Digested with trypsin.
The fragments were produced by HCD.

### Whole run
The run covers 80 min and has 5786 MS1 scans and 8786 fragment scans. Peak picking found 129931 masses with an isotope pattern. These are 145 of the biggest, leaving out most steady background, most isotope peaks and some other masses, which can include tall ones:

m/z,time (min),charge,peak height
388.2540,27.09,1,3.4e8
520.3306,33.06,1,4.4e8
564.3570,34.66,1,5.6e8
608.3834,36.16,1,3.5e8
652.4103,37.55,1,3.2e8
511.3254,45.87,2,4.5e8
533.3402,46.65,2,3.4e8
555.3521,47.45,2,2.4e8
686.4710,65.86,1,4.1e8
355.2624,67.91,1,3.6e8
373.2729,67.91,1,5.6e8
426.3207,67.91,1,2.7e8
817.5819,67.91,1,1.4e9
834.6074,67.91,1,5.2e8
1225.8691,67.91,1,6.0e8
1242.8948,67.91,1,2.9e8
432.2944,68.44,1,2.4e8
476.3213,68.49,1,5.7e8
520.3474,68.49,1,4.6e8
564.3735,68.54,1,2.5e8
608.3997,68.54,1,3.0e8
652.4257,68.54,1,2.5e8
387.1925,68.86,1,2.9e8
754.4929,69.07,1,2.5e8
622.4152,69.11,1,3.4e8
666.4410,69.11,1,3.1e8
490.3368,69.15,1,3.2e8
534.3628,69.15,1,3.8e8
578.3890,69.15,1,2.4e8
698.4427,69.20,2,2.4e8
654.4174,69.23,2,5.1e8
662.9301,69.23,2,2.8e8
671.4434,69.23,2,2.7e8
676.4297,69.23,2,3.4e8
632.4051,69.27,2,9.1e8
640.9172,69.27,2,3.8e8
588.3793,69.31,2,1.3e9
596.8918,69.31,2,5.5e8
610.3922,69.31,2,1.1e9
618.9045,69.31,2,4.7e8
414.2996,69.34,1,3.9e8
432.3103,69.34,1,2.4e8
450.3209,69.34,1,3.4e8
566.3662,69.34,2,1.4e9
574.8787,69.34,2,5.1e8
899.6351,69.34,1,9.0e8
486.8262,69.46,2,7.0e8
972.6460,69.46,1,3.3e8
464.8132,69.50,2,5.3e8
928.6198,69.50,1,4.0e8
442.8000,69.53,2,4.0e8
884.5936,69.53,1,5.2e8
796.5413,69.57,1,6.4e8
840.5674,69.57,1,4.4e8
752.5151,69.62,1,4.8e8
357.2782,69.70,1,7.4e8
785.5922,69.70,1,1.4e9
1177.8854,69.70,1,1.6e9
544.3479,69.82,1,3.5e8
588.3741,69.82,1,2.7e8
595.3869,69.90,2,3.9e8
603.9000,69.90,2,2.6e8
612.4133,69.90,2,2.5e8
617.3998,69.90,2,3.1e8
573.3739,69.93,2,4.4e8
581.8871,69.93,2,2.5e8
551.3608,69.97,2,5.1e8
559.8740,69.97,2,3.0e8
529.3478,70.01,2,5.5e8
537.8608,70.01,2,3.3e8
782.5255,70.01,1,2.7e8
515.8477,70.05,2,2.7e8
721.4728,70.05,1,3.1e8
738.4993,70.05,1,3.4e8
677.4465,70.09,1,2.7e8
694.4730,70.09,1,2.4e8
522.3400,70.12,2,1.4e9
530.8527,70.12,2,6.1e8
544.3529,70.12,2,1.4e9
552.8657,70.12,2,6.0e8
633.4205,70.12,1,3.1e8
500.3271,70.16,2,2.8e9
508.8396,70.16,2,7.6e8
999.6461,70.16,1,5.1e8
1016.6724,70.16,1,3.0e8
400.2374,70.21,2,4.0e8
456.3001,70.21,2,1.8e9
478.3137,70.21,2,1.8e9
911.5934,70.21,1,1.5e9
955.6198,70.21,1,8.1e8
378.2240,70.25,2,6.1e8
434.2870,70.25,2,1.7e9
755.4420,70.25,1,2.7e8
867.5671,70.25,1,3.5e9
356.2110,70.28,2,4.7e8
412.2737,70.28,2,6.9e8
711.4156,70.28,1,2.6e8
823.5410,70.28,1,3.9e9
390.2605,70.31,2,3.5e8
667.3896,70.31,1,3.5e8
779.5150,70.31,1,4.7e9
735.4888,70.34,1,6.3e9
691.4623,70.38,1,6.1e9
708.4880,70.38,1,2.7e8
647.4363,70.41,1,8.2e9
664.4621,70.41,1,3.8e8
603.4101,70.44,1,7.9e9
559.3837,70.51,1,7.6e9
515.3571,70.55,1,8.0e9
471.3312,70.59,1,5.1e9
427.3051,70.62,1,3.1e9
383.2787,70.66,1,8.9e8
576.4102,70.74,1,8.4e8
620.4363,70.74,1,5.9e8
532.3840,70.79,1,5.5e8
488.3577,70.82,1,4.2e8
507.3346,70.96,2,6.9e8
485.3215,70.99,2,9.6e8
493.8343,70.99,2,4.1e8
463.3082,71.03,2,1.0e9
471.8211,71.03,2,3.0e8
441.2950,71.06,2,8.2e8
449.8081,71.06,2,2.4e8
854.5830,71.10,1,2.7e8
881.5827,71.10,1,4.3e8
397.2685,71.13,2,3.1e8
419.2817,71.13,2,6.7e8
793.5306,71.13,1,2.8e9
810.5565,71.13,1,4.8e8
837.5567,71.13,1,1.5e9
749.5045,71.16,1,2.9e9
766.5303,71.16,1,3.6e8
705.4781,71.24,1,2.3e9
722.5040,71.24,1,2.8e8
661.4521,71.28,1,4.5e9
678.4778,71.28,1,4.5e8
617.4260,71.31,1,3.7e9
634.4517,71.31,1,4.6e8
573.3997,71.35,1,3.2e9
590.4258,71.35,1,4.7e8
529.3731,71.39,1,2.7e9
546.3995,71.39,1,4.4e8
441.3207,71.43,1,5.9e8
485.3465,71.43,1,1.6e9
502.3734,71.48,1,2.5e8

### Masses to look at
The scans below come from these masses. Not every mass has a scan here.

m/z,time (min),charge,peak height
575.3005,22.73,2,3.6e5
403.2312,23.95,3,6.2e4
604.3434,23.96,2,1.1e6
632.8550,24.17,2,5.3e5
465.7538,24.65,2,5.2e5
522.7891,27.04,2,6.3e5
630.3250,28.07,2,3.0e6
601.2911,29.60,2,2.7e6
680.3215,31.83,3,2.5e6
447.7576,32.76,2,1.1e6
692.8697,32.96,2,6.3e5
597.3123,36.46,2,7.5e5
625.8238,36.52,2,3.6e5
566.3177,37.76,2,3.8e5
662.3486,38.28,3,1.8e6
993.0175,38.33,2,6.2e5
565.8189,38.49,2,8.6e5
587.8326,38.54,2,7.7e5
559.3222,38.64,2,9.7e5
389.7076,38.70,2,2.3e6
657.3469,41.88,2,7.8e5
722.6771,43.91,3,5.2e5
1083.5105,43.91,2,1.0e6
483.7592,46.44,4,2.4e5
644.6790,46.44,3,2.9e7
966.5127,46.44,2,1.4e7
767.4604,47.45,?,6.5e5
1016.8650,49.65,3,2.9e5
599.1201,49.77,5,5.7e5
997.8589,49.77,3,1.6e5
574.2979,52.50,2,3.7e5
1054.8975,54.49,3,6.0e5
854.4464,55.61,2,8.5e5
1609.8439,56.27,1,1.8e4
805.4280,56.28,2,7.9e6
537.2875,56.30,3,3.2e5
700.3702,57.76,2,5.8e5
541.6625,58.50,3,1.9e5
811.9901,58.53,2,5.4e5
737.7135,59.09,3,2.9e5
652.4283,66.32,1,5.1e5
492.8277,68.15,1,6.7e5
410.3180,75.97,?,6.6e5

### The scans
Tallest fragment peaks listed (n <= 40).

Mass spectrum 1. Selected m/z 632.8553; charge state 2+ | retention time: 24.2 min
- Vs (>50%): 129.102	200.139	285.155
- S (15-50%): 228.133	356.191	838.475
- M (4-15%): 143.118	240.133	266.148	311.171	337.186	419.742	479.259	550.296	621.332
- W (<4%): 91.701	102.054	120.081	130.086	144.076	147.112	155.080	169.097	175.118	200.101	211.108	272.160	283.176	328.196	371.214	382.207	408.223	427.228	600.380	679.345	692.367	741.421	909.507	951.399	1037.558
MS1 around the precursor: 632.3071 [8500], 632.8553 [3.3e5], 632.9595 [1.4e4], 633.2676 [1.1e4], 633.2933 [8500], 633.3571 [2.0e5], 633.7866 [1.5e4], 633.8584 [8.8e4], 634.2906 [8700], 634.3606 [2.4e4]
First choice: [Carbamidomethyl]-VAGAAPPAAAAAAAK
ID confidence: likely, 75%
Identified fragments: 129.102: a_1 | 130.086: y_1-NH3 | 147.112: y_1 | 169.097: int(AP) | 200.101: int(AGA) | 200.139: a_2 | 228.133: b_2 | 240.133: int(AAP) | 266.148: int(APP) | 272.160: y_3-NH3 | 285.155: b_3 | 311.171: int(PAAA) | 328.196: a_4 | 337.186: int(AAPP) | 356.191: b_4 | 371.214: y_9²⁺ | 382.207: int(PAAAA) | 408.223: int(PPAAA) | 419.742: y_10²⁺ | 427.228: b_5 | 479.259: int(PPAAAA) | 621.332: b_7 | 692.367: b_8 | 741.421: y_9 | 838.475: y_10 | 909.507: y_11

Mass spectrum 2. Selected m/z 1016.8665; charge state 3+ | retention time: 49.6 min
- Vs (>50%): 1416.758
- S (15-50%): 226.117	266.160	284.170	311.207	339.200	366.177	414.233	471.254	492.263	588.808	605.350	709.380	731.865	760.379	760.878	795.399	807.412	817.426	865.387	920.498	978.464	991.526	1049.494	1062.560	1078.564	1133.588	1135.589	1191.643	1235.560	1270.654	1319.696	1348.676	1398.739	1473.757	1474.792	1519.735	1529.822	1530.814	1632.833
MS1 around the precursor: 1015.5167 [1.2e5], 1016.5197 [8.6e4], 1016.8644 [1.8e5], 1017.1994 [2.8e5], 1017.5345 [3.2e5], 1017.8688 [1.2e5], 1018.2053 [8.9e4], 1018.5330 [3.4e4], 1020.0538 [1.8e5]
First choice: not identified

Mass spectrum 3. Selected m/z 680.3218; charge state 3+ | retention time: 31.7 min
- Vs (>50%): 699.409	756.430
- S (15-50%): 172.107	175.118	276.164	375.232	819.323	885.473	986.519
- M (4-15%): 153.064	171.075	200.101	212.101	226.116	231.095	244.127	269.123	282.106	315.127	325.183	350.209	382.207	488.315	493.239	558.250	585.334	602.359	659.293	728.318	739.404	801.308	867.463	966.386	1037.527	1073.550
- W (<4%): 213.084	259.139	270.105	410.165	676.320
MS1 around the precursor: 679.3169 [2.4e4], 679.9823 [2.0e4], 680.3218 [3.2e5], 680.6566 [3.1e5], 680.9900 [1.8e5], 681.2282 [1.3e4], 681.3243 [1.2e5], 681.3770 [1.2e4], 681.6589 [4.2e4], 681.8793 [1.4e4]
First choice: [Carbamidomethyl]-AADKDTC[Carbamidomethyl]FSTEGPNLVTR
ID confidence: likely, 75%
Identified fragments: 172.107: a_2 | 175.118: y_1 | 200.101: b_2 | 212.101: int(PN) | 213.084: int(TE-H2O) | 231.095: int(TE) | 244.127: int(DK) | 259.139: y_2-NH3 | 269.123: int(GPN) | 276.164: y_2 | 315.127: b_3 | 325.183: int(PNL) | 350.209: y_6²⁺ | 375.232: y_3 | 382.207: int(GPNL) | 410.165: b_7²⁺ | 488.315: y_4 | 558.250: b_5 | 585.334: y_5-NH3 | 602.359: y_5 | 659.293: b_6 | 699.409: y_6 | 739.404: y_7-NH3 | 756.430: y_7 | 801.308: b_7-H2O | 819.323: b_7 | 867.463: y_8-H2O | 885.473: y_8 | 966.386: b_8 | 986.519: y_9 | 1073.550: y_10

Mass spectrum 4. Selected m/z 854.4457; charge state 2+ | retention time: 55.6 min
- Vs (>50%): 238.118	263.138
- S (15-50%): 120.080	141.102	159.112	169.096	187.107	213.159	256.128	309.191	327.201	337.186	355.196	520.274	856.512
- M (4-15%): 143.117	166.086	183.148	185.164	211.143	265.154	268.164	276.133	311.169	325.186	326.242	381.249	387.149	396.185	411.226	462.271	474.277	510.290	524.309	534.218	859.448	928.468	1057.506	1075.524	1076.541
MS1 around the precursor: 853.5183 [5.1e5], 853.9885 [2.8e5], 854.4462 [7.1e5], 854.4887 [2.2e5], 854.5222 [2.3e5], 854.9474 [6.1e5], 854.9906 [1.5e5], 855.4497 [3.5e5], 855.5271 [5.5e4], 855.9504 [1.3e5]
First choice: VLIFQEESEIPASVF
ID confidence: confident, 99%
Identified fragments: 120.080: immonium F | 166.086: y_1 | 185.164: a_2 | 213.159: b_2 | 265.154: y_2 | 326.242: b_3 | 520.274: y_5 | 859.448: b_7 | 928.468: b_8-H2O | 1057.506: b_9-H2O | 1075.524: b_9

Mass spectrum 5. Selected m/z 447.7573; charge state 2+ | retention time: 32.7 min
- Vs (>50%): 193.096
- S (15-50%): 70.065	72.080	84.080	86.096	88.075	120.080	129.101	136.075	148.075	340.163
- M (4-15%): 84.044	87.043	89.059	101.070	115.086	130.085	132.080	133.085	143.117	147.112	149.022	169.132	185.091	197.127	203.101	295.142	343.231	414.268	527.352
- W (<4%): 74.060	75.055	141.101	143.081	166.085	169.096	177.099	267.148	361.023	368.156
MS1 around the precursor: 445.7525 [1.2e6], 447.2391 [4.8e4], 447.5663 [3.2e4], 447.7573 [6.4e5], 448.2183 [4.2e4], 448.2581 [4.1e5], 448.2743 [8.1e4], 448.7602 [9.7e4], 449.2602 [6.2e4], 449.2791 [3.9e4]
First choice: [Carbamidomethyl]-YFIAPVK
ID confidence: likely, 65%
Identified fragments: 70.065: immonium P | 72.080: immonium V | 84.080: immonium K-NH3 | 86.096: immonium L/I | 120.080: immonium F | 129.101: y_1-H2O | 130.085: y_1-NH3 | 136.075: immonium Y | 141.101: int(AP-CO) | 147.112: y_1 | 169.096: int(AP) | 169.132: int(PV-CO) | 193.096: a_1 | 197.127: int(PV) | 340.163: a_2 | 343.231: y_3 | 368.156: b_2 | 414.268: y_4 | 527.352: y_5

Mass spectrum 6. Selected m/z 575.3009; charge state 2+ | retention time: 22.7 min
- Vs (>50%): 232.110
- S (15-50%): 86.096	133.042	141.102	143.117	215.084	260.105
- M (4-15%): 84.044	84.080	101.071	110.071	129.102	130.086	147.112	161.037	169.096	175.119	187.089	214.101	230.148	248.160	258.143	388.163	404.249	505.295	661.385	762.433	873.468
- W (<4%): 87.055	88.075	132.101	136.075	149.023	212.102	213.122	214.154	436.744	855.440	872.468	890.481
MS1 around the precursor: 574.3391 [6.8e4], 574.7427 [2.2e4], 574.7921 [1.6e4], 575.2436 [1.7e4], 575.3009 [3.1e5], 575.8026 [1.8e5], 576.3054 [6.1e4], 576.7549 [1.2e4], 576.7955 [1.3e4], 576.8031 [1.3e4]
First choice: C[Carbamidomethyl]VQTGVTGVTK
ID confidence: confident, 99%
Identified fragments: 84.044: immonium Q-NH3 | 84.080: immonium K-NH3 | 101.071: immonium Q | 129.102: y_1-H2O | 130.086: y_1-NH3 | 133.042: a_1 | 147.112: y_1 | 230.148: y_2-H2O | 232.110: a_2 | 248.160: y_2 | 258.143: int(TGV) | 260.105: b_2 | 388.163: b_3 | 404.249: y_4 | 436.744: y_9-H2O²⁺ | 505.295: y_5 | 661.385: y_7 | 762.433: y_8 | 873.468: y_9-NH3

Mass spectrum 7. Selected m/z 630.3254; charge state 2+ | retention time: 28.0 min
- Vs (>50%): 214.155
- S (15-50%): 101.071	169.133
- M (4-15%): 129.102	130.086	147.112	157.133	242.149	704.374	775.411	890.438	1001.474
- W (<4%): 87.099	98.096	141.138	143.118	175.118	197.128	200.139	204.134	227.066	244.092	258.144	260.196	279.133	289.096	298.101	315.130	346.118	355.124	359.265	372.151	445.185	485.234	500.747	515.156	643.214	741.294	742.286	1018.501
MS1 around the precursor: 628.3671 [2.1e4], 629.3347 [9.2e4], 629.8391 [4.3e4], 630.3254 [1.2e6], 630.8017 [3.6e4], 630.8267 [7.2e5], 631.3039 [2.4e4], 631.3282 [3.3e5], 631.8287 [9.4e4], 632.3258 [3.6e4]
First choice: [Carbamidomethyl]-AIQDAGC[Carbamidomethyl]QVLK
ID confidence: likely, 70%
Identified fragments: 101.071: a_1 | 129.102: y_1-H2O | 130.086: y_1-NH3 | 147.112: y_1 | 214.155: a_2 | 242.149: b_2 | 244.092: int(QD) | 260.196: y_2 | 289.096: int(C[Carbamidomethyl]Q) | 315.130: int(QDA) | 346.118: int(GC[Carbamidomethyl]Q) | 359.265: y_3 | 372.151: int(QDAG) | 445.185: int(GC[Carbamidomethyl]QV) | 485.234: b_4 | 500.747: y_9-H2O²⁺ | 704.374: y_6 | 775.411: y_7 | 890.438: y_8 | 1001.474: y_9-NH3 | 1018.501: y_9

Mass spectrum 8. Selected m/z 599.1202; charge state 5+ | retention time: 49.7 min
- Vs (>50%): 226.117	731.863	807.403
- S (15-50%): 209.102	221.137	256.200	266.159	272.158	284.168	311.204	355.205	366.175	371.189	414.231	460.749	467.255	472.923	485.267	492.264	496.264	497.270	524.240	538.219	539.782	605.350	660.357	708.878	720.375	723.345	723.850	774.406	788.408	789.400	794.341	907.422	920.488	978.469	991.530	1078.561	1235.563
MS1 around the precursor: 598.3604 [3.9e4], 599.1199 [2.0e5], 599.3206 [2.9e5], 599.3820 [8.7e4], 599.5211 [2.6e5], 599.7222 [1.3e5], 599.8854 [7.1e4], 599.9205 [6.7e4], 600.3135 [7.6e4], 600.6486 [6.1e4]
First choice: KVADALANAAGHLDDLPGALSALSDLHAHK
ID confidence: probable, 90%
Identified fragments: 209.102: int(HA) | 226.117: int(PGA) | 266.159: y_2-H2O | 272.158: int(ALS) | 284.168: y_2 | 355.205: y_3 | 366.175: int(HLD) | 371.189: int(ADAL) | 414.231: b_4 | 460.749: y_8²⁺ | 467.255: b_5-H2O | 472.923: y_14³⁺ | 485.267: b_5 | 492.264: y_4 | 496.264: y_9²⁺ | 497.270: int(PGALSA) | 539.782: y_10²⁺ | 605.350: y_5 | 660.357: y_13²⁺ | 708.878: y_14²⁺ | 720.375: y_6 | 723.345: b_15-NH3²⁺ | 723.850: b_15-NH3²⁺ iso1 | 731.863: b_15²⁺ | 788.408: b_16²⁺ | 789.400: y_7-H2O | 807.403: y_7 | 920.488: y_8 | 991.530: y_9 | 1078.561: y_10

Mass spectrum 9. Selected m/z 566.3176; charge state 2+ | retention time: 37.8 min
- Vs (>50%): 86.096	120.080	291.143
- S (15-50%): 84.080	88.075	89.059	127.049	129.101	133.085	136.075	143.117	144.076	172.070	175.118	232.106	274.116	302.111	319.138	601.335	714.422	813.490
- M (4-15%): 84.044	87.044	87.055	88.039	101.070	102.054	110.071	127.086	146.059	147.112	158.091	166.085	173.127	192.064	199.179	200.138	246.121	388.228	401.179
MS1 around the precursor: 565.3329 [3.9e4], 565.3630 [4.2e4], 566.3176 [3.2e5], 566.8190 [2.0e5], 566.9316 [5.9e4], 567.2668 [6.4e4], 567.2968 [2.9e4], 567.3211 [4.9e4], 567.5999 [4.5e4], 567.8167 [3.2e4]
First choice: [Carbamidomethyl]-NFVINVVNR
ID confidence: likely, 75%
Identified fragments: 86.096: immonium L/I | 87.055: immonium N | 120.080: immonium F | 144.076: a_1 | 158.091: y_1-NH3 | 172.070: b_1 | 175.118: y_1 | 291.143: a_2 | 302.111: b_2-NH3 | 319.138: b_2 | 388.228: y_3 | 401.179: b_3-NH3 | 601.335: y_5 | 714.422: y_6 | 813.490: y_7

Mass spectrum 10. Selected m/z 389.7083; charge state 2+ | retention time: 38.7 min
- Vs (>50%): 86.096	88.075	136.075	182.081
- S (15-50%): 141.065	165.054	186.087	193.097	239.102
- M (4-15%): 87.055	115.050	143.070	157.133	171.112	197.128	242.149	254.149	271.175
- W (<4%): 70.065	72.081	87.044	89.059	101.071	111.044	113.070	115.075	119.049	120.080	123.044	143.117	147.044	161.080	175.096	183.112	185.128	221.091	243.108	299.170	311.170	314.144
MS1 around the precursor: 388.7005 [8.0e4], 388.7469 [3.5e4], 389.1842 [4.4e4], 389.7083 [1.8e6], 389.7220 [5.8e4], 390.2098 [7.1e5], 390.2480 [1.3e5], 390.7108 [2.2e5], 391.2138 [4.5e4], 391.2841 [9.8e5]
First choice: no peptide assigned

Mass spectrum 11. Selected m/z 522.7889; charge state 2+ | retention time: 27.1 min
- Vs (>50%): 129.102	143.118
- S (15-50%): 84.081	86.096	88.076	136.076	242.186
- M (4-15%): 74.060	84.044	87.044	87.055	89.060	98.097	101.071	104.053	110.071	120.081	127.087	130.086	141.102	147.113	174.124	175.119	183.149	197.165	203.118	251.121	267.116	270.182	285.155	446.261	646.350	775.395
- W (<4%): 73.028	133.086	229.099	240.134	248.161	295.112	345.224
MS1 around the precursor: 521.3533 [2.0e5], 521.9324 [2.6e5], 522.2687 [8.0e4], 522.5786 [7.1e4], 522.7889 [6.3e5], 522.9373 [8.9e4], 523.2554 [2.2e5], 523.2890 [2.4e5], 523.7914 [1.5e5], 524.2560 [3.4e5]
First choice: [Carbamidomethyl]-LVEATEGLR
ID confidence: possible, 45%
Identified fragments: 74.060: immonium T | 84.044: immonium E-H2O | 86.096: immonium L/I | 143.118: a_1 | 175.119: y_1 | 242.186: a_2 | 270.182: b_2 | 345.224: y_3 | 646.350: y_6 | 775.395: y_7

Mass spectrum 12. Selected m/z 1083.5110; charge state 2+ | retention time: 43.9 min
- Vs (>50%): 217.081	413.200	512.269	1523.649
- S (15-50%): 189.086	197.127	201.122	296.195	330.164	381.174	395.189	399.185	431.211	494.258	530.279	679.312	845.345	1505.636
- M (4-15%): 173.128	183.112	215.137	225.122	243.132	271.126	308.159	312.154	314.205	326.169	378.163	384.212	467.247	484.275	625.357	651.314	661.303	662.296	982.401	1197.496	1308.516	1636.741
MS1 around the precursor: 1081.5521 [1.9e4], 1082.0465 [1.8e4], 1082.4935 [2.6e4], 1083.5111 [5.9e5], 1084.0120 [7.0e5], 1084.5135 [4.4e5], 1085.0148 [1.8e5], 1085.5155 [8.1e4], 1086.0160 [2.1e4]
First choice: SELTVIPTQGGTHPTFSC[Carbamidomethyl]SF
ID confidence: probable, 90%
Identified fragments: 173.128: int(TV-CO) | 183.112: int(TV-H2O) | 189.086: a_2 | 197.127: int(LT-H2O) | 201.122: int(TV) | 215.137: int(LT) | 217.081: b_2 | 225.122: int(EL-H2O) | 243.132: int(EL) | 296.195: int(LTV-H2O) | 312.154: b_3-H2O | 314.205: int(LTV) | 330.164: b_3 | 413.200: b_4-H2O | 431.211: b_4 | 512.269: b_5-H2O | 530.279: b_5 | 625.357: b_6-H2O | 845.345: y_7 | 982.401: y_8 | 1197.496: y_11 | 1308.516: y_12-NH3 | 1505.636: y_14-H2O | 1523.649: y_14 | 1636.741: y_15

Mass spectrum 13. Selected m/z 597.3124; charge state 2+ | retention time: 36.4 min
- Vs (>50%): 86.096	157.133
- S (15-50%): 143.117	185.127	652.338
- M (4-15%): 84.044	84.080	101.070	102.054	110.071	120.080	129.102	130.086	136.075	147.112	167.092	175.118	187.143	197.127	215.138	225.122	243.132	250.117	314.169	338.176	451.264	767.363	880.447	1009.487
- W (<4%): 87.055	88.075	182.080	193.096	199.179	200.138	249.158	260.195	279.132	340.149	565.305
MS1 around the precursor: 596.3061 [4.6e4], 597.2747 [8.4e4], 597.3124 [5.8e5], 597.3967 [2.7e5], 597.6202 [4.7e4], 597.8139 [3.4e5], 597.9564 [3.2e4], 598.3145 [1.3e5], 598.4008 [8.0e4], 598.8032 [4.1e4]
First choice: ALELDSNLYR
ID confidence: confident, 99%
Identified fragments: 84.044: immonium E-H2O | 86.096: immonium L/I | 87.055: immonium N | 102.054: immonium E | 136.075: immonium Y | 157.133: a_2 | 175.118: y_1 | 185.127: b_2 | 215.138: int(LE-CO) | 225.122: int(LE-H2O) | 243.132: int(LE) | 314.169: b_3 | 451.264: y_3 | 565.305: y_4 | 652.338: y_5 | 767.363: y_6 | 880.447: y_7 | 1009.487: y_8

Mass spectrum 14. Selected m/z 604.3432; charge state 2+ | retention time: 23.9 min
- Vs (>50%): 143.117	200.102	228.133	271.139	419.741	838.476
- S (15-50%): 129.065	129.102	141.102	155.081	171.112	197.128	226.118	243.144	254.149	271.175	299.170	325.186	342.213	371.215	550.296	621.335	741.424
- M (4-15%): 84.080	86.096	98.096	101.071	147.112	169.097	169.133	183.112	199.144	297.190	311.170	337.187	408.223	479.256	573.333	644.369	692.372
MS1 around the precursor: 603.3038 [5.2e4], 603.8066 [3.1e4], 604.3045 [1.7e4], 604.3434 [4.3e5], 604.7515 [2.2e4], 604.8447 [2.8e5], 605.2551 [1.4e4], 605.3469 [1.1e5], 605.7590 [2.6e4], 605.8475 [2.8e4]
First choice: VAGAAPPAAAAAAAK
ID confidence: confident, 99%
Identified fragments: 84.080: immonium K-NH3 | 101.071: int(AG-CO) | 129.065: int(AG) | 129.102: y_1-H2O | 141.102: int(AP-CO) | 143.117: a_2 | 147.112: y_1 | 169.097: int(AP) | 171.112: b_2 | 200.102: int(AGA) | 228.133: b_3 | 271.139: int(AGAA) | 271.175: y_3-H2O | 299.170: b_4 | 311.170: int(PAAA) | 337.187: int(AAPP) | 342.213: y_4-H2O | 371.215: y_9²⁺ | 408.223: int(PPAAA) | 419.741: y_10²⁺ | 479.256: int(PPAAAA) | 573.333: y_7 | 644.369: y_8 | 741.424: y_9 | 838.476: y_10

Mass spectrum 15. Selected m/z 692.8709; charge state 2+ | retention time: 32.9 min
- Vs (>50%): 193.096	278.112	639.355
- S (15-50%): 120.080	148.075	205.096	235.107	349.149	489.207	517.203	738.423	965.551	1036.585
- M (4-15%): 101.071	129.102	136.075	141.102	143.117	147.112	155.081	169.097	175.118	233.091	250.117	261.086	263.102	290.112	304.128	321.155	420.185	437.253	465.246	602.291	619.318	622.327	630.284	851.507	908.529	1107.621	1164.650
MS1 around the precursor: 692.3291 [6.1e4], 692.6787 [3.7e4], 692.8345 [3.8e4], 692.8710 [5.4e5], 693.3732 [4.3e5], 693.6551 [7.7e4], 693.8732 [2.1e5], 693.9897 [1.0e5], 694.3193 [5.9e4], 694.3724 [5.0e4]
First choice: [Carbamidomethyl]-YGAAGGLVPGGPGVR
ID confidence: likely, 80%
Identified fragments: 136.075: immonium Y | 155.081: int(PG) | 175.118: y_1 | 193.096: a_1 | 250.117: a_2 | 278.112: b_2 | 321.155: a_3 | 349.149: b_3 | 420.185: b_4 | 465.246: int(PGGPGV) | 622.327: y_7-NH3 | 639.355: y_7 | 738.423: y_8 | 851.507: y_9 | 908.529: y_10 | 965.551: y_11 | 1036.585: y_12 | 1107.621: y_13 | 1164.650: y_14

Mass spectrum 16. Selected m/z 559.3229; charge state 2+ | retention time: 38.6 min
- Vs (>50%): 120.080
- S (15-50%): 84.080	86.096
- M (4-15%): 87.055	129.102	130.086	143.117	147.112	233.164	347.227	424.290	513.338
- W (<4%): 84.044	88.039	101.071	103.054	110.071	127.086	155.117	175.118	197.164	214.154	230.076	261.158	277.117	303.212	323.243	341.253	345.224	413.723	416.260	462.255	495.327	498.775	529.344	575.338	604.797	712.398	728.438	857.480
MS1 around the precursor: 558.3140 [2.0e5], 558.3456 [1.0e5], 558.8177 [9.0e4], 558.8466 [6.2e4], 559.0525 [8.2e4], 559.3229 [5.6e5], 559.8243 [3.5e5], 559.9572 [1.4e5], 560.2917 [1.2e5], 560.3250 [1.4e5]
First choice: IFEAQIAGLR
ID confidence: confident, 99%
Identified fragments: 84.044: immonium E-H2O | 86.096: immonium L/I | 101.071: immonium Q | 120.080: immonium F | 175.118: y_1 | 233.164: a_2 | 261.158: b_2 | 277.117: int(FE) | 345.224: y_3 | 416.260: y_4 | 529.344: y_5 | 728.438: y_7 | 857.480: y_8

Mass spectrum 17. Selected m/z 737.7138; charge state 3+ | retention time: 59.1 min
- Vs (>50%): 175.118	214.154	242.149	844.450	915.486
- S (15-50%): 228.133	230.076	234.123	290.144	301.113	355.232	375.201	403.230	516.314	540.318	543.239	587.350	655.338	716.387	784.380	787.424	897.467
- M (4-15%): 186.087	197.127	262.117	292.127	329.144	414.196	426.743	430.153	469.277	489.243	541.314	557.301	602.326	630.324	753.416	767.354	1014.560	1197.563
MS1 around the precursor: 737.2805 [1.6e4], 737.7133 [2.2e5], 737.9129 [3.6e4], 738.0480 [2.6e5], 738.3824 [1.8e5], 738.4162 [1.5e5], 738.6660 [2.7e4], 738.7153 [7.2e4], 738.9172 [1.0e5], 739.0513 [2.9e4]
First choice: [Carbamidomethyl]-ALINADELANDVAGAEALLDR
ID confidence: likely, 75%
Identified fragments: 175.118: y_1 | 186.087: int(NA) | 214.154: a_2 | 228.133: int(IN) | 230.076: int(ND) | 242.149: b_2 | 290.144: y_2 | 301.113: int(NAD) | 329.144: int(NDV) | 355.232: b_3 | 403.230: y_3 | 414.196: int(INAD) | 430.153: int(NADE) | 469.277: b_4 | 516.314: y_4 | 540.318: b_5 | 587.350: y_5 | 655.338: b_6 | 716.387: y_6 | 767.354: b_7-NH3 | 784.380: b_7 | 787.424: y_7 | 844.450: y_8 | 897.467: b_8 | 915.486: y_9 | 1014.560: y_10 | 1197.563: b_11

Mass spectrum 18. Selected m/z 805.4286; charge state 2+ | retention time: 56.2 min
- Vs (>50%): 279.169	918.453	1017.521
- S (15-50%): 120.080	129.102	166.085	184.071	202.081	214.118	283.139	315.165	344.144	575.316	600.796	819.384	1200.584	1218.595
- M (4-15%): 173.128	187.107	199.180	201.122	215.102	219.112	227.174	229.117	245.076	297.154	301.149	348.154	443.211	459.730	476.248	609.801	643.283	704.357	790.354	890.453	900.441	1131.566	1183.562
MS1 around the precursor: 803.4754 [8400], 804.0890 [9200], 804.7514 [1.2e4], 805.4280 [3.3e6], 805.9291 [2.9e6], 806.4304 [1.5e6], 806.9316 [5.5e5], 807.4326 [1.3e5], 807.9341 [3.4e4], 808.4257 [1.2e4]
First choice: KFAEVEDVVNSILF
ID confidence: confident, 99%
Identified fragments: 120.080: immonium F | 166.085: y_1 | 173.128: int(SI-CO) | 184.071: int(NS-H2O) | 187.107: int(DV-CO) | 199.180: int(IL-CO) | 201.122: int(SI) | 202.081: int(NS) | 214.118: int(VN) | 215.102: int(DV) | 219.112: int(FA) | 227.174: int(IL) | 229.117: int(EV) | 245.076: int(ED) | 279.169: y_2 | 283.139: int(VNS-H2O) | 297.154: int(NSI-H2O) | 301.149: int(VNS) | 315.165: int(NSI) | 344.144: int(VED) | 348.154: int(FAE) | 443.211: int(VEDV) | 459.730: b_8²⁺ | 476.248: b_4 | 575.316: b_5 | 600.796: b_11-H2O²⁺ | 609.801: b_11²⁺ | 704.357: b_6 | 819.384: b_7 | 890.453: a_8 | 900.441: b_8-H2O | 918.453: b_8 | 1017.521: b_9 | 1131.566: b_10 | 1200.584: b_11-H2O | 1218.595: b_11

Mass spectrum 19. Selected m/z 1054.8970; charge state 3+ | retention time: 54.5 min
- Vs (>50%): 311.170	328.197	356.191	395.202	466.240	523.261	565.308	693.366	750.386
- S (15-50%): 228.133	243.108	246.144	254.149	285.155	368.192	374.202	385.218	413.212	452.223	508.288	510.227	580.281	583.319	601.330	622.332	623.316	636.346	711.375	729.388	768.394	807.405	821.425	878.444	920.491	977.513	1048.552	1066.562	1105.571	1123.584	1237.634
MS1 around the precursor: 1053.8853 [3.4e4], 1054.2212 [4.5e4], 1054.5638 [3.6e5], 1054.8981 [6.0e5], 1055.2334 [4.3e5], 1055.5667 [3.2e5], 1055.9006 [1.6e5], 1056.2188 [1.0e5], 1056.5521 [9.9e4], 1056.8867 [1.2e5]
First choice: AQNIGLENLLEVITSTVEETEKQSQIFK isolated at M+1
ID confidence: possible, 55%
Identified fragments: 466.240: b_5-H2O | 1048.552: y_18²⁺ | 1237.634: y_10

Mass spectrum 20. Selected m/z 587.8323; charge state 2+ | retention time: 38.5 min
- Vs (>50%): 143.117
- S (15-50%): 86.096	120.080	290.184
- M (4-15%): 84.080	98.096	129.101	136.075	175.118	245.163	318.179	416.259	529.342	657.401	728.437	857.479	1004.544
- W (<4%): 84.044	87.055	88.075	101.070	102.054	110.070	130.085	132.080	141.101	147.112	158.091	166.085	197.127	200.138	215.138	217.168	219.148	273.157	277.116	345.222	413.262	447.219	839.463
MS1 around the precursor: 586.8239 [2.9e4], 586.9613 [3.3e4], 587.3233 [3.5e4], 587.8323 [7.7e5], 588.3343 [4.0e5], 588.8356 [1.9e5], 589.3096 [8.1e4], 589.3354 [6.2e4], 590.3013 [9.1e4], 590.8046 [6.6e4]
Compared with scan 16, the neutral mass is about 57.02 Da heavier. The peaks in common include scan 16's y_1, y_3, y_4, y_5, y_7 and y_8. Shifted by that mass: that scan's b_2 to 318.179.
First choice: [Carbamidomethyl]-IFEAQIAGLR
ID confidence: probable, 85%
Identified fragments: 84.044: immonium E-H2O | 86.096: immonium L/I | 101.070: immonium Q | 102.054: immonium E | 120.080: immonium F | 143.117: a_1 | 158.091: y_1-NH3 | 175.118: y_1 | 277.116: int(FE) | 290.184: a_2 | 318.179: b_2 | 345.222: y_3 | 416.259: y_4 | 447.219: b_3 | 529.342: y_5 | 657.401: y_6 | 728.437: y_7 | 839.463: y_8-H2O | 857.479: y_8 | 1004.544: y_9

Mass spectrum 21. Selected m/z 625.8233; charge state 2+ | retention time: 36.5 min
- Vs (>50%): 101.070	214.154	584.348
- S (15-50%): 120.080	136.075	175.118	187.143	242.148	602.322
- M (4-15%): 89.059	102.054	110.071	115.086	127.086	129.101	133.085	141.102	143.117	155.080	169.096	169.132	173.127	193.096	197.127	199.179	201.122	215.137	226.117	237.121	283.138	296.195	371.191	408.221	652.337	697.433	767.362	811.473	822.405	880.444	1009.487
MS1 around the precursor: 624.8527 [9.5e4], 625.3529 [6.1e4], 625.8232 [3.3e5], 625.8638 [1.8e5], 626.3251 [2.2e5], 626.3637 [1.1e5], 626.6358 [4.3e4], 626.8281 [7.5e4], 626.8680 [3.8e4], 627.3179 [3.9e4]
Relative to scan 13, the neutral mass is about 57.02 Da heavier. The peaks in common include scan 13's y_1, y_5, y_6, y_7 and y_8. Shifted by that mass: that scan's b_2 to 242.148, b_3 to 371.191.
First choice: [Carbamidomethyl]-ALELDSNLYR
ID confidence: likely, 70%
Identified fragments: 101.070: a_1 | 102.054: immonium E | 136.075: immonium Y | 175.118: y_1 | 214.154: a_2 | 242.148: b_2 | 371.191: b_3 | 652.337: y_5 | 767.362: y_6 | 880.444: y_7 | 1009.487: y_8

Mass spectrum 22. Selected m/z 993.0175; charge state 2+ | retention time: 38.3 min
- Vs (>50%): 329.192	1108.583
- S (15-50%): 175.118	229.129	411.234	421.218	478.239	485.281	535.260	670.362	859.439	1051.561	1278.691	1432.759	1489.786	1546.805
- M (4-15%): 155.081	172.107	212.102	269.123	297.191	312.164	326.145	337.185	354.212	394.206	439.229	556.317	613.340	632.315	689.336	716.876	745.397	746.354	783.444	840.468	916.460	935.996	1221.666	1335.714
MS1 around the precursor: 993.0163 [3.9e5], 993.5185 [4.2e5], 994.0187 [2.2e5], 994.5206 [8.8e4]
First choice: GGPGGLGGPGGLGGPGGLGGAGVPGR
ID confidence: confident, 99%
Identified fragments: 155.081: int(GP) | 175.118: y_1 | 212.102: b_3 | 269.123: b_4 | 312.164: y_3-NH3 | 326.145: b_5 | 329.192: y_3 | 411.234: y_4-NH3 | 421.218: b_6-H2O | 439.229: b_6 | 478.239: b_7-H2O | 485.281: y_5 | 535.260: b_8-H2O | 556.317: y_6 | 613.340: y_7 | 632.315: b_9-H2O | 670.362: y_8 | 689.336: b_10-H2O | 745.397: y_19²⁺ | 746.354: b_11-H2O | 783.444: y_9 | 840.468: y_10 | 859.439: b_12-H2O | 916.460: b_13-H2O | 935.996: y_24²⁺ | 1051.561: y_13 | 1108.583: y_14 | 1221.666: y_15 | 1278.691: y_16 | 1335.714: y_17 | 1432.759: y_18 | 1489.786: y_19 | 1546.805: y_20

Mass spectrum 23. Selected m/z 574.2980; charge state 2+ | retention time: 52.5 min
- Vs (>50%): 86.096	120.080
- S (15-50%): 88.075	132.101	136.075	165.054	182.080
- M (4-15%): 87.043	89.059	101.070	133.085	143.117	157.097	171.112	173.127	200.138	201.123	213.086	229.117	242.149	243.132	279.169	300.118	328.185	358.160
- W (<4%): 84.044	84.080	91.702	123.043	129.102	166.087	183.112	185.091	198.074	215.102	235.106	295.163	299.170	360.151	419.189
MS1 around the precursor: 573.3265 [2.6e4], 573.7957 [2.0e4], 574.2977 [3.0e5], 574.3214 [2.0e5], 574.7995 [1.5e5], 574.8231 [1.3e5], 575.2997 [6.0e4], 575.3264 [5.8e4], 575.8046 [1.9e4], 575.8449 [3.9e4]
First choice: VDLEISPDFL
ID confidence: unlikely, 25%
Identified fragments: 84.044: immonium E-H2O | 86.096: immonium L/I | 120.080: immonium F | 132.101: y_1 | 157.097: int(SP-CO) | 173.127: int(IS-CO) | 183.112: int(IS-H2O) | 185.091: int(SP) | 201.123: int(IS) | 213.086: int(PD) | 215.102: b_2 | 229.117: int(DL) | 243.132: int(LE) | 279.169: y_2 | 300.118: int(SPD) | 328.185: b_3 | 358.160: int(DLE)

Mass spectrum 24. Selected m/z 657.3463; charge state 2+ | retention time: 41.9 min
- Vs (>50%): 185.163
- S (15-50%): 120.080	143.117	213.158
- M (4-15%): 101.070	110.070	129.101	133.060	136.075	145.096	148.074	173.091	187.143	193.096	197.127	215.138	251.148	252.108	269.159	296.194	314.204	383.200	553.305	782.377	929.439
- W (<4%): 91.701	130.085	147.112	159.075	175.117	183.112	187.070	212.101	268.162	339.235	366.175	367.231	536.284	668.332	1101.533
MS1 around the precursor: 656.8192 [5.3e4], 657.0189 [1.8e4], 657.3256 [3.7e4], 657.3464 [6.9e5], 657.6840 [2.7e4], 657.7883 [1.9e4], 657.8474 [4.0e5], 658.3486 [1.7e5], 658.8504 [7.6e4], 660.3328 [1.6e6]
First choice: VITAFNDGLNHL
ID confidence: confident, 99%
Identified fragments: 110.070: immonium H | 120.080: immonium F | 145.096: int(TA-CO) | 173.091: int(TA) | 185.163: a_2 | 187.143: int(IT-CO) | 197.127: int(IT-H2O) | 213.158: b_2 | 215.138: int(IT) | 251.148: y_2-H2O | 252.108: int(NH) | 269.159: y_2 | 296.194: b_3-H2O | 314.204: b_3 | 366.175: y_3-NH3 | 367.231: b_4-H2O | 383.200: y_3 | 536.284: y_5-NH3 | 553.305: y_5 | 668.332: y_6 | 782.377: y_7 | 929.439: y_8 | 1101.533: y_10

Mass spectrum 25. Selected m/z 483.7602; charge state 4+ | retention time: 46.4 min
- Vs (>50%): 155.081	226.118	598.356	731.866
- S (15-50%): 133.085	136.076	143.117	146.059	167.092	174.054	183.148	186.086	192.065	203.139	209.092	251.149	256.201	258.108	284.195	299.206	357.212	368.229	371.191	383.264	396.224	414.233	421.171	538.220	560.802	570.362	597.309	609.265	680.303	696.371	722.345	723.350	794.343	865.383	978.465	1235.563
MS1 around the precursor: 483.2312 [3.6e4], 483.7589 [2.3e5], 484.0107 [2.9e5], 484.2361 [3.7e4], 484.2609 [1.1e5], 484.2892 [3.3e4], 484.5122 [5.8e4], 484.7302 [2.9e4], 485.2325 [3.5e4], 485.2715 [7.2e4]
First choice: KVADALANAAGHLDDLPGAL
ID confidence: probable, 90%
Identified fragments: 203.139: y_2 | 226.118: int(PGA) | 258.108: int(ADA) | 299.206: b_3 | 357.212: y_4 | 371.191: int(ADAL) | 396.224: b_4-H2O | 414.233: b_4 | 570.362: a_6 | 598.356: b_6 | 723.350: b_15-NH3²⁺ | 731.866: b_15²⁺

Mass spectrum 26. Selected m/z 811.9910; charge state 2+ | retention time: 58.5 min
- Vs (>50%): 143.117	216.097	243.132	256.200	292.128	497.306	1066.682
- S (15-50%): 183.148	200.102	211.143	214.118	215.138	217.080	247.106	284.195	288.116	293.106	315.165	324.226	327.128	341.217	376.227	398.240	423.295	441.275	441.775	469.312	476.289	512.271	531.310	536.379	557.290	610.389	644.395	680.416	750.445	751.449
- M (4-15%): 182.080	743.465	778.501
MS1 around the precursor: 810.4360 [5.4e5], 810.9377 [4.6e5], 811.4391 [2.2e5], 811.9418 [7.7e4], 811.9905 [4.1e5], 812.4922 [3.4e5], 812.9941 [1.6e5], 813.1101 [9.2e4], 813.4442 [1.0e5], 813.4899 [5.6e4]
First choice: LETNVPLLVLIEAAK
ID confidence: probable, 85%
Identified fragments: 215.138: a_2 | 243.132: b_2 | 315.165: int(TNV) | 324.226: int(PLL) | 423.295: int(VPLL) | 531.310: y_5 | 536.379: int(PLLVL) | 557.290: b_5 | 644.395: y_6 | 743.465: y_7 | 1066.682: y_10

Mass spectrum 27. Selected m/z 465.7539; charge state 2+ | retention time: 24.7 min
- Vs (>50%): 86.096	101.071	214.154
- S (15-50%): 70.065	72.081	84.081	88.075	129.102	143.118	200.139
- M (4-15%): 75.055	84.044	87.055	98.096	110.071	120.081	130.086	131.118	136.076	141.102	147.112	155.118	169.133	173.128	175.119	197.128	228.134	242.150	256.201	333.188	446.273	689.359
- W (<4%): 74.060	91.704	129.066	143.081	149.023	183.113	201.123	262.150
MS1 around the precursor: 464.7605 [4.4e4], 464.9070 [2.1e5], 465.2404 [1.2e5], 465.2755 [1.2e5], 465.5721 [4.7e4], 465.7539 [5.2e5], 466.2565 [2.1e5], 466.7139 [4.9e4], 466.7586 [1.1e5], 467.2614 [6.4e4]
First choice: [Carbamidomethyl]-ALNELASR
ID confidence: likely, 75%
Identified fragments: 84.044: immonium E-H2O | 86.096: immonium L/I | 87.055: immonium N | 101.071: a_1 | 129.066: b_1 | 175.119: y_1 | 200.139: int(LN-CO) | 214.154: a_2 | 228.134: int(LN) | 242.150: b_2 | 262.150: y_2 | 333.188: y_3 | 446.273: y_4 | 689.359: y_6

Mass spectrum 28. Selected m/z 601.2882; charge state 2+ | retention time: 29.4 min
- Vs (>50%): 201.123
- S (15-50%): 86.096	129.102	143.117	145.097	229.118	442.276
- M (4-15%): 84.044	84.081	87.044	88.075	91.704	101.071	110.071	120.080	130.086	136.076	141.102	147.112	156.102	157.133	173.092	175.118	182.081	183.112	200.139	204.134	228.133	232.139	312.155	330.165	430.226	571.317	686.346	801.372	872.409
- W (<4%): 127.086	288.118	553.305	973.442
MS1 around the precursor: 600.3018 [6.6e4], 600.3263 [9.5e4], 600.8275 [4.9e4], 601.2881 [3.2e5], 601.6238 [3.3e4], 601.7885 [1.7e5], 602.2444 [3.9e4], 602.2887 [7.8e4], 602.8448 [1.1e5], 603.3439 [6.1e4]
First choice: DITADDEPLGR
ID confidence: confident, 99%
Identified fragments: 84.044: immonium E-H2O | 86.096: immonium L/I | 145.097: int(TA-CO) | 173.092: int(TA) | 175.118: y_1 | 201.123: a_2 | 229.118: b_2 | 232.139: y_2 | 288.118: int(TAD) | 312.155: b_3-H2O | 330.165: b_3 | 442.276: y_4 | 553.305: y_5-H2O | 571.317: y_5 | 686.346: y_6 | 801.372: y_7 | 872.409: y_8

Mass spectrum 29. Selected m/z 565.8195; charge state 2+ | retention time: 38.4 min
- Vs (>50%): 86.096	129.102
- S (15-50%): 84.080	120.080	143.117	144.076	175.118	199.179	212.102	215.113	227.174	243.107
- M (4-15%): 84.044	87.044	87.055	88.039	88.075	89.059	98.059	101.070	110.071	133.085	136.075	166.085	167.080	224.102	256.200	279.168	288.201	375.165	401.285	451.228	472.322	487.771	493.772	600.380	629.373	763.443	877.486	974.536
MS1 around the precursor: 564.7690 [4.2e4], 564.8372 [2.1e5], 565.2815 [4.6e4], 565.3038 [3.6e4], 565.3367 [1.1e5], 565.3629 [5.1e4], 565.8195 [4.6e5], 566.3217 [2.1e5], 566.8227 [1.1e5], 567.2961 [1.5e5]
First choice: [Carbamidomethyl]-VPNYQALLR
ID confidence: probable, 90%
Identified fragments: 84.044: immonium Q-NH3 | 86.096: immonium L/I | 87.055: immonium N | 101.070: immonium Q | 129.102: a_1 | 136.075: immonium Y | 175.118: y_1 | 199.179: int(LL-CO) | 212.102: int(PN) | 227.174: int(LL) | 288.201: y_2 | 375.165: int(PNY) | 401.285: y_3 | 472.322: y_4 | 487.771: y_8²⁺ | 600.380: y_5 | 763.443: y_6 | 877.486: y_7 | 974.536: y_8

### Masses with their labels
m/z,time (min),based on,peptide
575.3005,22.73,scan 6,C[Carbamidomethyl]VQTGVTGVTK
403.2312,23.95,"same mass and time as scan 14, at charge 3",VAGAAPPAAAAAAAK
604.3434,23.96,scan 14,VAGAAPPAAAAAAAK
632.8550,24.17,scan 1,[Carbamidomethyl]-VAGAAPPAAAAAAAK (uncertain)
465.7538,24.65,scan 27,[Carbamidomethyl]-ALNELASR (uncertain)
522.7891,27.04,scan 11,[Carbamidomethyl]-LVEATEGLR (only a guess)
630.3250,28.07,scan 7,[Carbamidomethyl]-AIQDAGC[Carbamidomethyl]QVLK (uncertain)
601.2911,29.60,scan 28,DITADDEPLGR
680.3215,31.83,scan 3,[Carbamidomethyl]-AADKDTC[Carbamidomethyl]FSTEGPNLVTR (uncertain)
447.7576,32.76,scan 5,[Carbamidomethyl]-YFIAPVK (uncertain)
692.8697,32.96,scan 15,[Carbamidomethyl]-YGAAGGLVPGGPGVR (uncertain)
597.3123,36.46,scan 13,ALELDSNLYR
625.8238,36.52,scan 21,[Carbamidomethyl]-ALELDSNLYR (uncertain)
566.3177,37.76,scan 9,[Carbamidomethyl]-NFVINVVNR (uncertain)
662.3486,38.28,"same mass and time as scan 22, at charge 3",GGPGGLGGPGGLGGPGGLGGAGVPGR
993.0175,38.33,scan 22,GGPGGLGGPGGLGGPGGLGGAGVPGR
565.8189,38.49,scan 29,[Carbamidomethyl]-VPNYQALLR
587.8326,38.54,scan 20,[Carbamidomethyl]-IFEAQIAGLR
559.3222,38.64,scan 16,IFEAQIAGLR
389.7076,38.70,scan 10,not assigned
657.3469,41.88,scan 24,VITAFNDGLNHL
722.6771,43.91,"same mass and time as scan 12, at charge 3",SELTVIPTQGGTHPTFSC[Carbamidomethyl]SF
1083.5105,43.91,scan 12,SELTVIPTQGGTHPTFSC[Carbamidomethyl]SF
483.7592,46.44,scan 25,KVADALANAAGHLDDLPGAL
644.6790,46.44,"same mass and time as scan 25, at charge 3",KVADALANAAGHLDDLPGAL
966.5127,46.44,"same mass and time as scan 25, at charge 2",KVADALANAAGHLDDLPGAL
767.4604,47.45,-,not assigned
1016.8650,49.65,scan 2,not assigned
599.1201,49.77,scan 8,KVADALANAAGHLDDLPGALSALSDLHAHK
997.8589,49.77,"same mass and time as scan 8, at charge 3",KVADALANAAGHLDDLPGALSALSDLHAHK
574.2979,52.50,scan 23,VDLEISPDFL (only a guess)
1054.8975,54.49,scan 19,AQNIGLENLLEVITSTVEETEKQSQIFK isolated at M+1 (uncertain)
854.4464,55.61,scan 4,VLIFQEESEIPASVF
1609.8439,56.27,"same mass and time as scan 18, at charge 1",KFAEVEDVVNSILF
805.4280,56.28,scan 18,KFAEVEDVVNSILF
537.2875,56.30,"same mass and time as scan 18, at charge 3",KFAEVEDVVNSILF
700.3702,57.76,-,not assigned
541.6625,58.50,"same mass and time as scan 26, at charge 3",LETNVPLLVLIEAAK
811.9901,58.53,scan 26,LETNVPLLVLIEAAK
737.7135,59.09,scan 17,[Carbamidomethyl]-ALINADELANDVAGAEALLDR (uncertain)
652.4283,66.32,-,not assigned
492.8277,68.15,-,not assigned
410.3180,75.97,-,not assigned